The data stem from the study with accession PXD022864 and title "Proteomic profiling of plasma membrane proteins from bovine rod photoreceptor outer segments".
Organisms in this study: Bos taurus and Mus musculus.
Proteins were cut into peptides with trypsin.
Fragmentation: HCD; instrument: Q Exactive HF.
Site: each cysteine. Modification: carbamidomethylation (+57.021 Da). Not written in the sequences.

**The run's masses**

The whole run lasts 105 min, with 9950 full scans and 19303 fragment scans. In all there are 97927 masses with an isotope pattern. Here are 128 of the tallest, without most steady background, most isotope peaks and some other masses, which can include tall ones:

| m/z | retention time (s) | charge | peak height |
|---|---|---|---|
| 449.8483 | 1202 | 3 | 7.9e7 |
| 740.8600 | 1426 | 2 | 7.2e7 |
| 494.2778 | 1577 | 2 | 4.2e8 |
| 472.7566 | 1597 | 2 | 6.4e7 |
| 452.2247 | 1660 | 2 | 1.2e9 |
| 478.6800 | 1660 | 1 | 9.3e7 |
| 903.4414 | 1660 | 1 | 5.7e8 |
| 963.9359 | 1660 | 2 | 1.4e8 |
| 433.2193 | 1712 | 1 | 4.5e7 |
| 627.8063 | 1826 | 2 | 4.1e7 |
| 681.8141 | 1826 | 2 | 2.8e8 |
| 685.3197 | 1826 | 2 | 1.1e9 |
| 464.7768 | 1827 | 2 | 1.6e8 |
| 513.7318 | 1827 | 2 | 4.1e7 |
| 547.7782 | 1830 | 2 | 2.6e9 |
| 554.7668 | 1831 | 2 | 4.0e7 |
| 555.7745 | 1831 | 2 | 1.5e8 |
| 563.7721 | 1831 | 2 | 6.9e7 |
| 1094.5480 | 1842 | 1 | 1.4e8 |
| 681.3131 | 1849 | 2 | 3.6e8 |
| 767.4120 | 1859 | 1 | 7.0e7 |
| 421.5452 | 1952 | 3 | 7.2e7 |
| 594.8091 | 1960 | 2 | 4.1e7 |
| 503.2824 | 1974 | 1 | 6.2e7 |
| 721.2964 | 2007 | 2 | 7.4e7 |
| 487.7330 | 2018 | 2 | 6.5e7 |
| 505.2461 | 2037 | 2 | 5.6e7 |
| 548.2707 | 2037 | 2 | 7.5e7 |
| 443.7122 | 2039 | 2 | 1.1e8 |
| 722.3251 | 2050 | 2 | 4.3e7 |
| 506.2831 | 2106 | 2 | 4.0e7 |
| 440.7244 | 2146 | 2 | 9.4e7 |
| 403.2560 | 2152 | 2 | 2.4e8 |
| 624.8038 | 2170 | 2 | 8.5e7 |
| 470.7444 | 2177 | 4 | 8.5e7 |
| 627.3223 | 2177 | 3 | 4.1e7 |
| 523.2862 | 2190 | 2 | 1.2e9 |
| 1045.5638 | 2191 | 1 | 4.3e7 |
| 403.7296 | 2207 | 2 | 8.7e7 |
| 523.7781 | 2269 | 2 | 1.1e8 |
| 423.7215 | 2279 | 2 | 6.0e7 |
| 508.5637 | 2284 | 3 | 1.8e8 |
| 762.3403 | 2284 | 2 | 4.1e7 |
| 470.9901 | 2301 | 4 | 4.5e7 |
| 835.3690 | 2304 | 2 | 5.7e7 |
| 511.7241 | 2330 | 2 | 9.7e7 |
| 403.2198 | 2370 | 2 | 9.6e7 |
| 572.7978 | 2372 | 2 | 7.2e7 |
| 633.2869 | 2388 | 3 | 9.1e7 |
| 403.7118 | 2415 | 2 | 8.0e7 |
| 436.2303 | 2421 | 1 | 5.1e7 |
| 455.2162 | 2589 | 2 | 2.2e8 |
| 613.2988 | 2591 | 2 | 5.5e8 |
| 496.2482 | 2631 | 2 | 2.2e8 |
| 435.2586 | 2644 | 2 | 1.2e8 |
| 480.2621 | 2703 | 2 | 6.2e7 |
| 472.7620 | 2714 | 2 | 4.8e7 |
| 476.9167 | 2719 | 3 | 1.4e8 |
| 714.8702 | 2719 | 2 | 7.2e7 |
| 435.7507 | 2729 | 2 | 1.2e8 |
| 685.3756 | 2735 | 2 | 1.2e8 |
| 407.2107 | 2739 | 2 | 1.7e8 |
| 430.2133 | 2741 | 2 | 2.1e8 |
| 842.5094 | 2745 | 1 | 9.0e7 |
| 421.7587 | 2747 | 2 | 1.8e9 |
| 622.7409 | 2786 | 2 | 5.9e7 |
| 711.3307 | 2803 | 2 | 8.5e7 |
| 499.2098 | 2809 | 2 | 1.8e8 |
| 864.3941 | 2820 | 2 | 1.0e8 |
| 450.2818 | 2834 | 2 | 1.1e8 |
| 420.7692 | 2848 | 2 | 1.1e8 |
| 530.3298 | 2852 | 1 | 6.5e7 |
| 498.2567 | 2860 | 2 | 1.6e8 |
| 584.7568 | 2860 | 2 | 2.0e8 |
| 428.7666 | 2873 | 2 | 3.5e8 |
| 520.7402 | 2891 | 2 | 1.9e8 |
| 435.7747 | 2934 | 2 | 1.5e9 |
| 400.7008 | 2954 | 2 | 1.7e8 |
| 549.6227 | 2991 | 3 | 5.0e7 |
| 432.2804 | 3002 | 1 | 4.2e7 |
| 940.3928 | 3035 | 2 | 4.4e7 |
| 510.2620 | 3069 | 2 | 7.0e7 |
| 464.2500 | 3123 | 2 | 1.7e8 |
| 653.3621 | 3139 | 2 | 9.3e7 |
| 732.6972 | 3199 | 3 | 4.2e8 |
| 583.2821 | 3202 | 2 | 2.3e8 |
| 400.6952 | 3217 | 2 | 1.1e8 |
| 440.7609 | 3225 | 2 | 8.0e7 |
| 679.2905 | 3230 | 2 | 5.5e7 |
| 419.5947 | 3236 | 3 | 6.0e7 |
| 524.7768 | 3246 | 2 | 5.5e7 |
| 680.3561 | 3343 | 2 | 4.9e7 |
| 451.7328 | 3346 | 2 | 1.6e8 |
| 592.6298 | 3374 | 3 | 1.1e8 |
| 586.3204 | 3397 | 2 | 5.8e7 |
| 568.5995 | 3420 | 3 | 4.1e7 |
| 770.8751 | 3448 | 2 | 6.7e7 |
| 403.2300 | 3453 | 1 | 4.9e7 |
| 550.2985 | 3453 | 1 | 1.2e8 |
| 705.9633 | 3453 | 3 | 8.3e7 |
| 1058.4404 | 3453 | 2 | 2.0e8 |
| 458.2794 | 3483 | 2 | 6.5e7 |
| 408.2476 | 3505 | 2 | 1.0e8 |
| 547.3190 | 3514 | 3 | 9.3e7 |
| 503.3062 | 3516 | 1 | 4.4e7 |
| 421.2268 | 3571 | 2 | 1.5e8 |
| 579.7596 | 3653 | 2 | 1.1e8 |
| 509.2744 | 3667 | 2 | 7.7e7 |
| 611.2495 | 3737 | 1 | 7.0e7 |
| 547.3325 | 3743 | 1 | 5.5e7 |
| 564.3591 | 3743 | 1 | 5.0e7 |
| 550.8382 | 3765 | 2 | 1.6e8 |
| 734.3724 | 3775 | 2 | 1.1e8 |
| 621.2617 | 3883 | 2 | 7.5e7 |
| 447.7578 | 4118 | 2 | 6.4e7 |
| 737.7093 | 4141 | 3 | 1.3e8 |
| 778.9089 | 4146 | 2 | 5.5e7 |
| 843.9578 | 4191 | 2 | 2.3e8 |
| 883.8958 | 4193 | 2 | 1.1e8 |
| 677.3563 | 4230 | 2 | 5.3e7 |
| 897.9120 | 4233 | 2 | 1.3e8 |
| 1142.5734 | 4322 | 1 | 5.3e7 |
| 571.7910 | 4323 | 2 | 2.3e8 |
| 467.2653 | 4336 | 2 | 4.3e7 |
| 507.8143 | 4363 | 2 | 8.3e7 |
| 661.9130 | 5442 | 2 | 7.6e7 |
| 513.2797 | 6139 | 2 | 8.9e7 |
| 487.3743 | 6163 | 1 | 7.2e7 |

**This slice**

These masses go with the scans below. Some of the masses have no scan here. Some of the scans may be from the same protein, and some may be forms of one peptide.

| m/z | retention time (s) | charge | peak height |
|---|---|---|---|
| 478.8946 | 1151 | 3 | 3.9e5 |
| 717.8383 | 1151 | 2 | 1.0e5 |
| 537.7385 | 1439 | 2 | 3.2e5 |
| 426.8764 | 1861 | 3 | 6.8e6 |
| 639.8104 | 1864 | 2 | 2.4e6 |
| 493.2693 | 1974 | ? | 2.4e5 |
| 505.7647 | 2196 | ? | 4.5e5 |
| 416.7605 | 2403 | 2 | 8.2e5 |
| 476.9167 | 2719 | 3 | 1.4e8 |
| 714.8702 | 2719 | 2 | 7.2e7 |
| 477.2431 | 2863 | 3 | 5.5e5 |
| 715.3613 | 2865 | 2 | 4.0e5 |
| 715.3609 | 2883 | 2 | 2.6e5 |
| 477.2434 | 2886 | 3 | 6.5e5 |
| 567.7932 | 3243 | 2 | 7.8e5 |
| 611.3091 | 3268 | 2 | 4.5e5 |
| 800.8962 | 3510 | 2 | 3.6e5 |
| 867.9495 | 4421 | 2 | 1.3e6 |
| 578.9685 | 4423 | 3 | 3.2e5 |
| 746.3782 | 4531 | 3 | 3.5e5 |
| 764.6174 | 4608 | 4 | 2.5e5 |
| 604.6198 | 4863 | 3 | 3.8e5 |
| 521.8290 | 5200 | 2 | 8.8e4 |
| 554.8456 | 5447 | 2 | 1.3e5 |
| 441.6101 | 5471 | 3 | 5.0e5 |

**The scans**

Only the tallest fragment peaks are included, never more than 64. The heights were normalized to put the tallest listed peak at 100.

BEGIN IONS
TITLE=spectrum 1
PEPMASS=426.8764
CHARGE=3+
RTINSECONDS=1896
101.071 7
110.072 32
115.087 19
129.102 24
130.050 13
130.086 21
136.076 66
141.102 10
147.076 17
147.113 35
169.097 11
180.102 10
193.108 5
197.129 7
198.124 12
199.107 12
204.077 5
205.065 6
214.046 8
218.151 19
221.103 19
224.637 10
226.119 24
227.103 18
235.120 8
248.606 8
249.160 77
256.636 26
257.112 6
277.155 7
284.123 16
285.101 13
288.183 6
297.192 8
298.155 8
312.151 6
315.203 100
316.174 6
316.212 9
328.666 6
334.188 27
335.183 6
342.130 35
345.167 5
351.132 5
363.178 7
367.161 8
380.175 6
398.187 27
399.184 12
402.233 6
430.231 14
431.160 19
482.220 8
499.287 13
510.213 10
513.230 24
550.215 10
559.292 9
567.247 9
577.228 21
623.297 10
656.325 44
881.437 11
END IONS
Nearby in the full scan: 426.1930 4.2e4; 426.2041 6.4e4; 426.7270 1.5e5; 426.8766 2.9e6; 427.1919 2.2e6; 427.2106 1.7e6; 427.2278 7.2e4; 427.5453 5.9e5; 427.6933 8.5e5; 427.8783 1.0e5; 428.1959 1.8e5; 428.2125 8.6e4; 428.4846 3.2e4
Proposed sequence: LM[+15.9949]HPQPEDPAK (confidence 0.99)
Interpreted peaks: 315.203 [y3] | 656.325 [y6] | 147.113 [y1] | 342.130 [internal-PED] | 110.072 [imm H] | 398.187 [b3] | 334.188 [b3-CH4SO] | 129.102 [y1-H2O] | 130.086 [y1-NH3] | 218.151 [y2] | 284.123 [internal-DPA] | 430.231 [y4] | 881.437 [y8] | 510.213 [internal-M[+15.9949]HPQ] | 623.297 [b5] | 297.192 [y3-H2O] | 197.129 [b2-CH4SO] | 101.071 [imm Q] | 363.178 [internal-HPQ] | 380.175 [b3-H2O] | 328.666 [y6^2+] | 312.151 [b5^2+]

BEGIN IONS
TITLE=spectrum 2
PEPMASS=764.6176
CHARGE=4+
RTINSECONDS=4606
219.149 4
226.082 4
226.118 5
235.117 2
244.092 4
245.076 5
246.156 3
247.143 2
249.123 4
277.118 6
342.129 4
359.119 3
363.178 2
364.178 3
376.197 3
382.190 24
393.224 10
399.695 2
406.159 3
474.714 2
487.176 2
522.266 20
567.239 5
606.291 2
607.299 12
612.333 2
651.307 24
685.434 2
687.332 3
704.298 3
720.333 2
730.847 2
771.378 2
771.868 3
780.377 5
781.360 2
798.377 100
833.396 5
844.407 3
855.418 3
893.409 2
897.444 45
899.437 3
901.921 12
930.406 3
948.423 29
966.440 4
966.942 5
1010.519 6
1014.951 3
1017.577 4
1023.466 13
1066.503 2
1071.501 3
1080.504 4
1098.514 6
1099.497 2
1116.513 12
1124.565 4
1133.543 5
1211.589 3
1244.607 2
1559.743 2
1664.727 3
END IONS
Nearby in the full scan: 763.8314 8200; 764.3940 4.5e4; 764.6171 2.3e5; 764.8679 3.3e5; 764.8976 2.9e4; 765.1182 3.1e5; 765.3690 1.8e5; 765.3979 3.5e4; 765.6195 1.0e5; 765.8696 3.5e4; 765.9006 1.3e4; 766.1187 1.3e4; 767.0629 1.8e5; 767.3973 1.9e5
Proposed sequence: LMHPQPEDPAKESVQDENLVFEEFAR (confidence 0.99)
Interpreted peaks: 798.377 [y6] | 897.444 [y7] | 948.423 [b8] | 651.307 [y5] | 382.190 [b3] | 522.266 [y4] | 1023.466 [b18^2+] | 1116.513 [b10] | 607.299 [b5] | 901.921 [b16^2+] | 393.224 [y3] | 277.118 [internal-FE] | 1010.519 [y8] | 780.377 [b14^2+] | 245.076 [internal-ED] | 567.239 [internal-PQPED] | 226.118 [internal-PQ] | 966.942 [b17^2+ isotope] | 833.396 [b7] | 244.092 [internal-QD] | 342.129 [internal-PED] | 1124.565 [y9] | 219.149 [internal-VF-CO] | 249.123 [internal-FE-CO] | 966.440 [b17^2+] | 364.178 [b3-H2O] | 246.156 [y2] | 406.159 [internal-FEE] | 687.332 [b12^2+] | 1014.951 [b18-NH3^2+] | 844.407 [b15^2+] | 359.119 [internal-DEN] | 930.406 [b8-H2O] | 771.868 [b14-NH3^2+] | 1071.501 [b19-NH3^2+] | 376.197 [y3-NH3] | 771.378 [b14-H2O^2+] | 474.714 [b8^2+] | 893.409 [b16-NH3^2+] | 730.847 [b13^2+] | 1559.743 [b14] | 720.333 [b19^3+] | 399.695 [y6^2+] | 247.143 [internal-VF] | 1244.607 [b11] | 487.176 [internal-QDEN] | 363.178 [internal-HPQ] | 612.333 [internal-PAKESV] | 235.117 [internal-HP]

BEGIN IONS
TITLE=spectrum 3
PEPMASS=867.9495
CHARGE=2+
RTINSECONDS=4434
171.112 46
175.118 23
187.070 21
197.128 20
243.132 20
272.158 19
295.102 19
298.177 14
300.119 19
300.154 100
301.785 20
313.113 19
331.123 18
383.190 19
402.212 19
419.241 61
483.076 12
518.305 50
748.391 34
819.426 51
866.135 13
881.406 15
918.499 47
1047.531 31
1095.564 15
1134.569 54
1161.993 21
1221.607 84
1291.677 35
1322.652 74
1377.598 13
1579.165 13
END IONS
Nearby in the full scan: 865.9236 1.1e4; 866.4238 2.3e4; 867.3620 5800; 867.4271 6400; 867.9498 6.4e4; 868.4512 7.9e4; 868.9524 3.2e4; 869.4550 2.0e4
Proposed sequence: LGELTSSEVATEVPFR (confidence 0.99)
Interpreted peaks: 300.154 [b3] | 1221.607 [y11] | 1322.652 [y12] | 419.241 [y3] | 1134.569 [y10] | 819.426 [y7] | 518.305 [y4] | 918.499 [y8] | 171.112 [b2] | 748.391 [y6] | 1047.531 [y9] | 175.118 [y1] | 187.070 [internal-GE] | 197.128 [internal-VP] | 243.132 [internal-EL] | 402.212 [y3-NH3] | 272.158 [a3]

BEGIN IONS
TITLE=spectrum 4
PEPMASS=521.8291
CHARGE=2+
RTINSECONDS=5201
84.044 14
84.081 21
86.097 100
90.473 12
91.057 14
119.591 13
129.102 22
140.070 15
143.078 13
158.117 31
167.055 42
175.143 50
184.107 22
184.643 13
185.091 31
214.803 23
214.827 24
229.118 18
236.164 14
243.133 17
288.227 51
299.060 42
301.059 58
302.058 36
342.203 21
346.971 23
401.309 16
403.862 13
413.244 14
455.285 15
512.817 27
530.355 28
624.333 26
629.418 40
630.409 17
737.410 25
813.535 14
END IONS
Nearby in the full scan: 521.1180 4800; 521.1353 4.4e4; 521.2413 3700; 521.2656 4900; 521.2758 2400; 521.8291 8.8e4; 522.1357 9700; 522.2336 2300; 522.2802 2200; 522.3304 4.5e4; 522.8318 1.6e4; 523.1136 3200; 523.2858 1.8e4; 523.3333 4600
Proposed sequence: none found

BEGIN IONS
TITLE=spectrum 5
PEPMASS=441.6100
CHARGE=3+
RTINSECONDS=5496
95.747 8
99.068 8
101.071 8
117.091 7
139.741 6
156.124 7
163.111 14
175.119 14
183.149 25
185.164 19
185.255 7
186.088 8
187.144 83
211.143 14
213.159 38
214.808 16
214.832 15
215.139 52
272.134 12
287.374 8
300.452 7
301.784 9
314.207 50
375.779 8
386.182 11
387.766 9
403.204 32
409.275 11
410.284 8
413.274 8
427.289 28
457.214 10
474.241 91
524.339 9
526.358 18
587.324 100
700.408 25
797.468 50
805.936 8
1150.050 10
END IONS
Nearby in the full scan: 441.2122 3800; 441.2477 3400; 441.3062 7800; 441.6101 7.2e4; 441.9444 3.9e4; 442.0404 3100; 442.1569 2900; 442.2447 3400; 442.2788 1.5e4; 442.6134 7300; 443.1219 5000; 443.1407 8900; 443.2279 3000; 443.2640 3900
Proposed sequence: TLVLVPLLANNR (confidence 0.99)
Interpreted peaks: 587.324 [y5] | 474.241 [y4] | 187.144 [a2] | 215.139 [b2] | 797.468 [y7] | 314.207 [b3] | 213.159 [internal-LV] | 403.204 [y3] | 427.289 [b4] | 700.408 [y6] | 183.149 [internal-PL-CO] | 185.164 [internal-LV-CO] | 526.358 [b5] | 175.119 [y1] | 211.143 [internal-PL] | 272.134 [y2-NH3] | 386.182 [y3-NH3] | 457.214 [y4-NH3] | 186.088 [internal-AN]

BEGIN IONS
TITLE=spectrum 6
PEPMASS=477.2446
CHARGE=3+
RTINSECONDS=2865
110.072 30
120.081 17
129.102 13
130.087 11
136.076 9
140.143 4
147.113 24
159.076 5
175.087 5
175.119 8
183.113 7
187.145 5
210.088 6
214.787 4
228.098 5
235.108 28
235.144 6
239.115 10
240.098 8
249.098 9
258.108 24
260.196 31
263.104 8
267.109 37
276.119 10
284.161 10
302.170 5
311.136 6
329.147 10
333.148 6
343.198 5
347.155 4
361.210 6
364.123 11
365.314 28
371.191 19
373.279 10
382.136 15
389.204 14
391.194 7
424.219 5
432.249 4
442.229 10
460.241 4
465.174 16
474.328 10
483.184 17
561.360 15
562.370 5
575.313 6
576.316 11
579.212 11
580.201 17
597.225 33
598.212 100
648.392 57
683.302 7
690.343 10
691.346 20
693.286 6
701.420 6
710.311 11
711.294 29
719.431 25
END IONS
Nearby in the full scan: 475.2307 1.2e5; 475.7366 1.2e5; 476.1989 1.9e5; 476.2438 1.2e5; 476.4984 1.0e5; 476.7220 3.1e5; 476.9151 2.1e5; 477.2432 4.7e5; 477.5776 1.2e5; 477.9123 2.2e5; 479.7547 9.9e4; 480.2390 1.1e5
Proposed sequence: HEDTN[+0.9840]LASSTIIK (confidence 0.98)
Interpreted peaks: 598.212 [b5] | 648.392 [y6] | 267.109 [b2] | 260.196 [y2] | 110.072 [imm H] | 711.294 [b6] | 719.431 [y7] | 258.108 [internal-SST-H2O] | 147.113 [y1] | 483.184 [b4] | 580.201 [b5-H2O] | 465.174 [b4-H2O] | 561.360 [y5] | 382.136 [b3] | 389.204 [internal-SSTI] | 129.102 [y1-H2O] | 130.087 [y1-NH3] | 364.123 [b3-H2O] | 373.279 [y3] | 239.115 [a2] | 474.328 [y4] | 284.161 [internal-STI-H2O] | 276.119 [internal-SST] | 249.098 [b2-H2O] | 683.302 [a6] | 701.420 [y7-H2O] | 693.286 [b6-H2O] | 187.145 [y3^2+] | 159.076 [internal-AS] | 302.170 [internal-STI] | 347.155 [internal-ASST]

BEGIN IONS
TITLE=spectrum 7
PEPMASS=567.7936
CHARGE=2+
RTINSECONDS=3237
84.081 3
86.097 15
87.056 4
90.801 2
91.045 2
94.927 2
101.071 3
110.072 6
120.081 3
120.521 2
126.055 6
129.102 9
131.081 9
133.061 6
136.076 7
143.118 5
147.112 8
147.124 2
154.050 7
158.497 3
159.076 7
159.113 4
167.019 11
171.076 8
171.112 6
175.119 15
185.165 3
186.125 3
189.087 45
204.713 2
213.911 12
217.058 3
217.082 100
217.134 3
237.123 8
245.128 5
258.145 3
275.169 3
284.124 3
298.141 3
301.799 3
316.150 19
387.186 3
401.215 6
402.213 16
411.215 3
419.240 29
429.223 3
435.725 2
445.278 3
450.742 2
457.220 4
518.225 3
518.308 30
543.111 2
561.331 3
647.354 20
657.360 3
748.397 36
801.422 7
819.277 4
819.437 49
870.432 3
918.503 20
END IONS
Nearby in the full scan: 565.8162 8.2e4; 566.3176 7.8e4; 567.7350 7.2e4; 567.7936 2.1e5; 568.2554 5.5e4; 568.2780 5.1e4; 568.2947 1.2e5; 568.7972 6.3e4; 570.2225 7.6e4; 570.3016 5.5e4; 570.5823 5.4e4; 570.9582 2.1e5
Relative to scan 3, this peptide measures about 600.31 Da lighter. Shared peaks include that scan's y1, y3, y4, y6, y7 and y8.
Proposed sequence: SEVATEVPFR (confidence 0.99)
Interpreted peaks: 217.082 [b2] | 819.437 [y7] | 189.087 [a2] | 748.397 [y6] | 518.308 [y4] | 419.240 [y3] | 918.503 [y8] | 647.354 [y5] | 316.150 [b3] | 402.213 [y3-NH3] | 175.119 [y1] | 801.422 [y7-H2O] | 401.215 [y7-H2O^2+] | 171.112 [internal-VA] | 143.118 [internal-VA-CO] | 245.128 [internal-PF] | 217.134 [internal-PF-CO] | 387.186 [b4] | 120.081 [imm F] | 298.141 [b3-H2O]

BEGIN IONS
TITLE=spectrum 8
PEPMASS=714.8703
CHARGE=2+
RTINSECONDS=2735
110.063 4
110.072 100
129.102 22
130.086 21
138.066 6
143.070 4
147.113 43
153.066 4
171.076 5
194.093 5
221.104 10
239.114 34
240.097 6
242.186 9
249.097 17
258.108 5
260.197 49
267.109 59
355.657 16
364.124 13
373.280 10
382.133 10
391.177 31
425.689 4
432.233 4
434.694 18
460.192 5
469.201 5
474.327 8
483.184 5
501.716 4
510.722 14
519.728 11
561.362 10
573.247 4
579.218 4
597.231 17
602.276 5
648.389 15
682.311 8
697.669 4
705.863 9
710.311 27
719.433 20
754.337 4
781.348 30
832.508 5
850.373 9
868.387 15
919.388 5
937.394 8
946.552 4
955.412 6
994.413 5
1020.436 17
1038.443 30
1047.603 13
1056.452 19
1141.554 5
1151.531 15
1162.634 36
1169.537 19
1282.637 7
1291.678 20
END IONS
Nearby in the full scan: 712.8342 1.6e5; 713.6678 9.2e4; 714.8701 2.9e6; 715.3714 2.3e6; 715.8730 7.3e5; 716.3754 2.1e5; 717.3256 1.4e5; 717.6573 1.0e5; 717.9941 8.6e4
Compared with scan 6, this peptide measures about 0.99 Da lighter. Shared peaks include that scan's b4, y1, y2, y3, y4, y5, y6 and y7. Shifted by that mass: that scan's b5 to 597.231, b6 to 710.311.
Proposed sequence: HEDTNLASSTIIK (confidence 0.99)
Interpreted peaks: 110.072 [imm H] | 267.109 [b2] | 260.197 [y2] | 147.113 [y1] | 1162.634 [y11] | 239.114 [a2] | 391.177 [b7^2+] | 781.348 [b7] | 1038.443 [b10-H2O] | 710.311 [b6] | 129.102 [y1-H2O] | 130.086 [y1-NH3] | 1291.678 [y12] | 719.433 [y7] | 1056.452 [b10] | 1169.537 [b11] | 434.694 [b8^2+] | 249.097 [b2-H2O] | 597.231 [b5] | 355.657 [b6^2+] | 868.387 [b8] | 648.389 [y6] | 1151.531 [b11-H2O] | 1047.603 [y10] | 364.124 [b3-H2O] | 519.728 [b10-H2O^2+] | 382.133 [b3] | 561.362 [y5] | 373.280 [y3] | 242.186 [y2-H2O] | 850.373 [b8-H2O] | 705.863 [parent-H2O^2+] | 937.394 [b9-H2O] | 474.327 [y4] | 682.311 [a6] | 1282.637 [b12] | 955.412 [b9] | 1141.554 [a11] | 832.508 [y8] | 469.201 [b9-H2O^2+] | 483.184 [b4] | 425.689 [b8-H2O^2+] | 946.552 [y9] | 579.218 [b5-H2O]

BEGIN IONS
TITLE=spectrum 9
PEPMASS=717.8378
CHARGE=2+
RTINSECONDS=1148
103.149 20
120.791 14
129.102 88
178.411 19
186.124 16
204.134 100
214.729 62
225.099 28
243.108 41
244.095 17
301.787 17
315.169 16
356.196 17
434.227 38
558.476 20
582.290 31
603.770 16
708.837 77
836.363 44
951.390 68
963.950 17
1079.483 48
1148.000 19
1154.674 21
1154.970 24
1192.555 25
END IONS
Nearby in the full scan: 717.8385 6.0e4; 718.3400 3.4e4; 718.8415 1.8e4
Proposed sequence: QNLKDTGEN[+0.9840]TEGK (confidence 0.98)
Interpreted peaks: 204.134 [y2] | 129.102 [y1-H2O] | 708.837 [parent-H2O^2+] | 951.390 [y9] | 1079.483 [y10] | 836.363 [y8] | 243.108 [b2] | 434.227 [y4] | 582.290 [b5-NH3] | 225.099 [b2-H2O] | 356.196 [b3] | 186.124 [y2-H2O] | 315.169 [y3-H2O]

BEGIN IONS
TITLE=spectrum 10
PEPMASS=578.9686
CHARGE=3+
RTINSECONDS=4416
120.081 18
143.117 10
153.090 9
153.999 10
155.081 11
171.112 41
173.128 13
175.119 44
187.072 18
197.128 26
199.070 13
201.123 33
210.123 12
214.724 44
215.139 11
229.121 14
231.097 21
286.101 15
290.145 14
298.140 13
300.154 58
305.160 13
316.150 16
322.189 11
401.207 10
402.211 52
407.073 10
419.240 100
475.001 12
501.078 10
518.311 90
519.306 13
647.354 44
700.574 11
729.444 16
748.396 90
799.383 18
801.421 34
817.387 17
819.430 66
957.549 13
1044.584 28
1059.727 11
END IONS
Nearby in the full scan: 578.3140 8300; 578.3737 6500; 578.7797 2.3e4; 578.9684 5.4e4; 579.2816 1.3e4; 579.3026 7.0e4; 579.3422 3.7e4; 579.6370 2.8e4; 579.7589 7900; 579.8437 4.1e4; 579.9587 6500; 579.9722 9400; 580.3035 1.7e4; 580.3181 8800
The same neutral mass as scan 3, at another charge and at about the same time. Recurring here: that scan's b2, b3, y1, y3, y4, y6 and y7.
Proposed sequence: LGELTSSEVATEVPFR (confidence 0.99)
Interpreted peaks: 419.240 [y3] | 518.311 [y4] | 748.396 [y6] | 819.430 [y7] | 300.154 [b3] | 402.211 [y3-NH3] | 175.119 [y1] | 647.354 [y5] | 171.112 [b2] | 801.421 [y7-H2O] | 197.128 [internal-VP] | 231.097 [internal-TE] | 799.383 [b8-H2O] | 187.072 [internal-GE] | 120.081 [imm F] | 817.387 [b8] | 316.150 [internal-SEV] | 305.160 [y2-NH3] | 298.140 [internal-SEV-H2O] | 210.123 [y3^2+] | 322.189 [y2] | 215.139 [internal-LT] | 143.117 [a2]

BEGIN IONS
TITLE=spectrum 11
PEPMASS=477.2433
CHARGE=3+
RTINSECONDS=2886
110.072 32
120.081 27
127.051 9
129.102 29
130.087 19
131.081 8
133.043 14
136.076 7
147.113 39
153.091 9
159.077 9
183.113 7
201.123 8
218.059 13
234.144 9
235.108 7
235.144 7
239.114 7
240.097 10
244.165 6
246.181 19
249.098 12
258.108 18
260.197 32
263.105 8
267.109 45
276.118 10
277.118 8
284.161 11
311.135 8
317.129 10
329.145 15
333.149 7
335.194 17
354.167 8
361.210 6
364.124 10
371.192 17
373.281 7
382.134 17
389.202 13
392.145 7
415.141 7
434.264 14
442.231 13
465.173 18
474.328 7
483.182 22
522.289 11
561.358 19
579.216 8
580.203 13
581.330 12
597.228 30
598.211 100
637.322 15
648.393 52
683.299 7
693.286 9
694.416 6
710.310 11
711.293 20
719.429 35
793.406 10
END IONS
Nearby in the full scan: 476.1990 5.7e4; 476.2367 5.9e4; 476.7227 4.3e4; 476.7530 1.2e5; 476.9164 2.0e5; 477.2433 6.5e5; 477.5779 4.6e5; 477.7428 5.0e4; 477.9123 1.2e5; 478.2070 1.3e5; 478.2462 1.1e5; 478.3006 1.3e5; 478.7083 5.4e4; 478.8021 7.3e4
The same precursor as scan 6 and at about the same time. The peaks in common include that scan's b6, y1, y2, y3, y4, y5, y6 and y7.
Proposed sequence: HEDTN[+0.9840]LASSTIIK (confidence 0.95)
Interpreted peaks: 598.211 [b5] | 648.393 [y6] | 267.109 [b2] | 147.113 [y1] | 719.429 [y7] | 110.072 [imm H] | 260.197 [y2] | 129.102 [y1-H2O] | 483.182 [b4] | 711.293 [b6] | 130.087 [y1-NH3] | 561.358 [y5] | 465.173 [b4-H2O] | 258.108 [internal-SST-H2O] | 382.134 [b3] | 580.203 [b5-H2O] | 389.202 [internal-SSTI] | 249.098 [b2-H2O] | 276.118 [internal-SST] | 364.124 [b3-H2O] | 693.286 [b6-H2O] | 159.077 [internal-AS] | 131.081 [internal-AS-CO] | 474.328 [y4] | 683.299 [a6] | 239.114 [a2] | 373.281 [y3]

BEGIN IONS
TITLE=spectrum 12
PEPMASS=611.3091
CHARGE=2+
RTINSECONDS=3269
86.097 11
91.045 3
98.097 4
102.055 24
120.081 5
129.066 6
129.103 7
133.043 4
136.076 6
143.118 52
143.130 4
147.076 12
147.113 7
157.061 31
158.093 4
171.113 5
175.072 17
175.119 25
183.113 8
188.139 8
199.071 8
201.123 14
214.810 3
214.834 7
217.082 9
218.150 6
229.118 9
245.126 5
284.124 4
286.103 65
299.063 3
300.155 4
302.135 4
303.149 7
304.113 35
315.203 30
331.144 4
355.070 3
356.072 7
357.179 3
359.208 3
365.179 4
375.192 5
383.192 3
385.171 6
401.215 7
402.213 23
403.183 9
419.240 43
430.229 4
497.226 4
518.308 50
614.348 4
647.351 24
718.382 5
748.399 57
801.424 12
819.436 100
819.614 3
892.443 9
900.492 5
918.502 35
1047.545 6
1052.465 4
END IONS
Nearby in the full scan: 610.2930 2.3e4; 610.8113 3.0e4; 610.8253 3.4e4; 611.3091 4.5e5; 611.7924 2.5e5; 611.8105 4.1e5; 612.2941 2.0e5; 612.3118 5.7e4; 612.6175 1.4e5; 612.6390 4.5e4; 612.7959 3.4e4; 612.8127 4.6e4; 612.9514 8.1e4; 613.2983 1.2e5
Against scan 7, the neutral mass is about 87.03 Da heavier. The peaks in common include that scan's y1, y3, y4, y5, y6, y7 and y8. Shifted by that mass: scan 7's b2 to 304.113 (b3 here), b3 to 403.183 (b4 here).
Proposed sequence: SSEVATEVPFR (confidence 0.99)
Interpreted peaks: 819.436 [y7] | 286.103 [b3-H2O] | 748.399 [y6] | 143.118 [internal-VA-CO] | 518.308 [y4] | 419.240 [y3] | 918.502 [y8] | 304.113 [b3] | 157.061 [b2-H2O] | 175.119 [y1] | 102.055 [imm E] | 647.351 [y5] | 402.213 [y3-NH3] | 175.072 [b2] | 201.123 [internal-EV-CO] | 147.076 [a2] | 801.424 [y7-H2O] | 229.118 [internal-EV] | 403.183 [b4] | 217.082 [internal-SE] | 199.071 [internal-SE-H2O] | 401.215 [y7-H2O^2+] | 1047.545 [y9] | 385.171 [b4-H2O] | 171.113 [internal-VA] | 900.492 [y8-H2O] | 120.081 [imm F] | 245.126 [internal-PF] | 284.124 [internal-ATE-H2O] | 302.135 [internal-ATE] | 300.155 [internal-EVA] | 158.093 [y1-NH3]

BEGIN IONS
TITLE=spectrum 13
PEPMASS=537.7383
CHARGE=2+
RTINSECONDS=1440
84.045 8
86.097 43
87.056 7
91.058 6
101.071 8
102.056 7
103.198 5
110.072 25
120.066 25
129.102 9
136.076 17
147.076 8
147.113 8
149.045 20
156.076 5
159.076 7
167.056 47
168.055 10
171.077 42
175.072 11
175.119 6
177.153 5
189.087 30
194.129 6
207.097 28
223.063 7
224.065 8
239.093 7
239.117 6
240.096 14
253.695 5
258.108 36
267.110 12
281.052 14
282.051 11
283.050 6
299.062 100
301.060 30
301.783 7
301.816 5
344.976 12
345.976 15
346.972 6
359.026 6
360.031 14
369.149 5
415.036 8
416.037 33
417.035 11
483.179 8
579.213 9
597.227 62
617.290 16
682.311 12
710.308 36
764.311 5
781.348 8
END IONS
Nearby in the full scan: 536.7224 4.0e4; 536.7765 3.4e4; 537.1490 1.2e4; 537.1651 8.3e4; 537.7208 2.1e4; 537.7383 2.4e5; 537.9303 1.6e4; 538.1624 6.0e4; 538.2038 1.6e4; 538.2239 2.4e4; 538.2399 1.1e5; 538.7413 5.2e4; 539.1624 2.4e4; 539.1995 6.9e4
Compared with scan 8, the neutral mass is about 354.26 Da lighter. Recurring here: scan 8's b2, b4, b5, b6 and b7. Shifted by that mass: scan 8's y4 to 120.066 (y1 here), y5 to 207.097 (y2 here).
Proposed sequence: HEDTNLASST (confidence 0.99)
Interpreted peaks: 597.227 [b5] | 86.097 [imm L/I] | 710.308 [b6] | 189.087 [y2-H2O] | 207.097 [y2] | 120.066 [y1] | 110.072 [imm H] | 682.311 [a6] | 267.110 [b2] | 579.213 [b5-H2O] | 84.045 [imm E-H2O] | 781.348 [b7] | 483.179 [b4] | 102.056 [y1-H2O] | 87.056 [imm N] | 239.117 [a2]

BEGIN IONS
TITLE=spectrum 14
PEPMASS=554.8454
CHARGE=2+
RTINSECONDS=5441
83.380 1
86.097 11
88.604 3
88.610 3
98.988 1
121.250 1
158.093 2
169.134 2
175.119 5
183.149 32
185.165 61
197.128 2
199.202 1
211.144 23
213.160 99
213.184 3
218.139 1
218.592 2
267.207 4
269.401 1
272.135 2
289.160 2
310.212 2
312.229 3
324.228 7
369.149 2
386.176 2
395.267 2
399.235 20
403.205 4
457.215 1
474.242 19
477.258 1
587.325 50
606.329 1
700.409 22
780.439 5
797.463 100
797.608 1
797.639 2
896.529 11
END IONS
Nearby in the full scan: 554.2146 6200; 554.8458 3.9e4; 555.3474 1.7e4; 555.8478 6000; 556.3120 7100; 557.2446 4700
Relative to scan 5, this peptide measures about 214.13 Da lighter. The peaks in common include that scan's y1, y3, y4, y5, y6 and y7. Moved by the same mass: scan 5's b4 to 213.160 (b2 here), b5 to 312.229 (b3 here).
Proposed sequence: VLVPLLANNR (confidence 0.99)
Interpreted peaks: 797.463 [y7] | 213.160 [b2] | 185.165 [a2] | 587.325 [y5] | 183.149 [internal-PL-CO] | 211.144 [internal-PL] | 700.409 [y6] | 399.235 [y7^2+] | 474.242 [y4] | 86.097 [imm L/I] | 896.529 [y8] | 324.228 [internal-PLL] | 780.439 [y7-NH3] | 175.119 [y1] | 403.205 [y3] | 312.229 [b3] | 197.128 [internal-VP] | 272.135 [y2-NH3] | 289.160 [y2] | 169.134 [internal-VP-CO] | 395.267 [internal-PLLA] | 386.176 [y3-NH3] | 310.212 [internal-LVP] | 158.093 [y1-NH3] | 457.215 [y4-NH3]

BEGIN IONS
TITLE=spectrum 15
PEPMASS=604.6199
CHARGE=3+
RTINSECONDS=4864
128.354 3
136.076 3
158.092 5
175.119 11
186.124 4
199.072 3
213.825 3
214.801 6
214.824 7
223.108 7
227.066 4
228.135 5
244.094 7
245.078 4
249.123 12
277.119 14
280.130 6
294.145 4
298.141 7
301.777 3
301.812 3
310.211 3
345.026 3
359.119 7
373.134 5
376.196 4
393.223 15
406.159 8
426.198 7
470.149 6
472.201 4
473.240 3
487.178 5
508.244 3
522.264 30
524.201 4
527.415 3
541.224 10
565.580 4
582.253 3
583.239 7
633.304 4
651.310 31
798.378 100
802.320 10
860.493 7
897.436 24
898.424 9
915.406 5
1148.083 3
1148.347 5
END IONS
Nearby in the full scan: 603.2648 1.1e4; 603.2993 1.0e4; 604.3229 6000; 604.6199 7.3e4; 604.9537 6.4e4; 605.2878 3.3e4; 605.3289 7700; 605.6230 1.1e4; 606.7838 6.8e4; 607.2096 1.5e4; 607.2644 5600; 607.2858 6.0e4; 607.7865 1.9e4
Compared with scan 2, the neutral mass is about 1243.60 Da lighter. The peaks in common include that scan's y3, y4, y5, y6 and y7.
Proposed sequence: ESVQDENLVFEEFAR (confidence 0.99)
Interpreted peaks: 798.378 [y6] | 651.310 [y5] | 522.264 [y4] | 897.436 [y7] | 393.223 [y3] | 277.119 [internal-FE] | 249.123 [internal-FE-CO] | 175.119 [y1] | 802.320 [b7] | 541.224 [b5-H2O] | 406.159 [internal-FEE] | 359.119 [internal-DEN] | 244.094 [internal-QD] | 298.141 [b3-H2O] | 426.198 [b4-H2O] | 228.135 [internal-VQ] | 158.092 [y1-NH3] | 373.134 [internal-QDE] | 487.178 [internal-QDEN] | 915.406 [b8] | 227.066 [internal-DE-H2O] | 633.304 [y5-H2O] | 472.201 [internal-VQDE] | 245.078 [internal-DE] | 376.196 [y3-NH3] | 199.072 [b2-H2O]

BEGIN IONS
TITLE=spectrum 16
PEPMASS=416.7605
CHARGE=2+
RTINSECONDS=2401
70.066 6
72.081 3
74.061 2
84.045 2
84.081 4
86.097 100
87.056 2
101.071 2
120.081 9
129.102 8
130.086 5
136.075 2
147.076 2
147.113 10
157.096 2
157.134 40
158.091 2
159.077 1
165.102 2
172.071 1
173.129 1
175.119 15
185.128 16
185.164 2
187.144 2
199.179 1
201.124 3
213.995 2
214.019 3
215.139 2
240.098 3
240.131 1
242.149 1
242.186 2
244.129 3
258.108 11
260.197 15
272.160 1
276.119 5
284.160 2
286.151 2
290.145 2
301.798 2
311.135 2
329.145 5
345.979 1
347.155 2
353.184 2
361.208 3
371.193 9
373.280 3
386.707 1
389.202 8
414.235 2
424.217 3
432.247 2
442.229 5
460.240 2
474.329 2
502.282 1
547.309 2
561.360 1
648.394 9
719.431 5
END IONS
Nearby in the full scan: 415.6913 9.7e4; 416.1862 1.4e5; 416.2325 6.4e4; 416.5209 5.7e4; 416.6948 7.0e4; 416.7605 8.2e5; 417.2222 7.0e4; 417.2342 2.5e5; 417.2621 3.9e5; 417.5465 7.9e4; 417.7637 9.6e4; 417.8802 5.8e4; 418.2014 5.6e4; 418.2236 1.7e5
Relative to scan 8, this peptide measures about 596.22 Da lighter. The peaks in common include scan 8's y1, y2, y3, y4, y5, y6 and y7. Moved by the same mass: that scan's b7 to 185.128 (b2 here), b8 to 272.160 (b3 here), b10 to 460.240 (b5 here).
Proposed sequence: LASSTIIK (confidence 0.99)
Interpreted peaks: 86.097 [imm L/I] | 157.134 [a2] | 185.128 [b2] | 260.197 [y2] | 258.108 [internal-SST-H2O] | 147.113 [y1] | 648.394 [y6] | 129.102 [y1-H2O] | 389.202 [internal-SSTI] | 442.229 [b5-H2O] | 276.119 [internal-SST] | 719.431 [y7] | 130.086 [y1-NH3] | 84.081 [imm K-NH3] | 373.280 [y3] | 474.329 [y4] | 215.139 [internal-TI] | 242.186 [y2-H2O] | 74.061 [imm T] | 347.155 [internal-ASST] | 432.247 [a5] | 460.240 [b5] | 187.144 [internal-TI-CO] | 561.360 [y5] | 272.160 [b3] | 159.077 [internal-AS]

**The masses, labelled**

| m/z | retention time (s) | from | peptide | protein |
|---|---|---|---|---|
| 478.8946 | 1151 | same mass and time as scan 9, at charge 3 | QNLKDTGEN[+0.9840]TEGK | Sag |
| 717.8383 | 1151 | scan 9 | QNLKDTGEN[+0.9840]TEGK | Sag |
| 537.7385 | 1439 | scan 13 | HEDTNLASST | Sag (or a close relative) |
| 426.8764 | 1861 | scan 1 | LM[+15.9949]HPQPEDPAK | Sag |
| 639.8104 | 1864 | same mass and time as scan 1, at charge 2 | LM[+15.9949]HPQPEDPAK | Sag |
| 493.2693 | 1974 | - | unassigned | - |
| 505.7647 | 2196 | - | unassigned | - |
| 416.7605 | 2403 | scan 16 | LASSTIIK | Sag |
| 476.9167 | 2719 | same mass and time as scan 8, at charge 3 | HEDTNLASSTIIK | Sag |
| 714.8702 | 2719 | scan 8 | HEDTNLASSTIIK | Sag |
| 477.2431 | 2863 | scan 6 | HEDTN[+0.9840]LASSTIIK | Sag |
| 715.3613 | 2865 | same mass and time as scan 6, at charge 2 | HEDTN[+0.9840]LASSTIIK | Sag |
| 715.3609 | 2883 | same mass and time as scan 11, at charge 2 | HEDTN[+0.9840]LASSTIIK | Sag |
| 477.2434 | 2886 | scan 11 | HEDTN[+0.9840]LASSTIIK | Sag |
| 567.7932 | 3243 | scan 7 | SEVATEVPFR | Sag |
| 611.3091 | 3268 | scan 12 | SSEVATEVPFR | Sag |
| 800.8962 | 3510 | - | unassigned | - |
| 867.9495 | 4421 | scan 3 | LGELTSSEVATEVPFR | Sag |
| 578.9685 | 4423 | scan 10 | LGELTSSEVATEVPFR | Sag |
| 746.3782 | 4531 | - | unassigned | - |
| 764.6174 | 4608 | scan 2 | LMHPQPEDPAKESVQDENLVFEEFAR | Sag |
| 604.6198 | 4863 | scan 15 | ESVQDENLVFEEFAR | Sag |
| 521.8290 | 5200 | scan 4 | unassigned | - |
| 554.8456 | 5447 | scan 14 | VLVPLLANNR | Sag |
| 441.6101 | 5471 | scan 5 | TLVLVPLLANNR | Sag |

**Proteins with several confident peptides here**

- Scans 1, 2, 3, 5, 6, 7, 8, 9, 10, 11, 12, 13, 14, 15 and 16: 12 peptides of S-arrestin (Sag, P20443). These scans cover residues 278-289, 302-314 and 340-394 of its 403 residues. 1 of the peptides could also come from a close relative.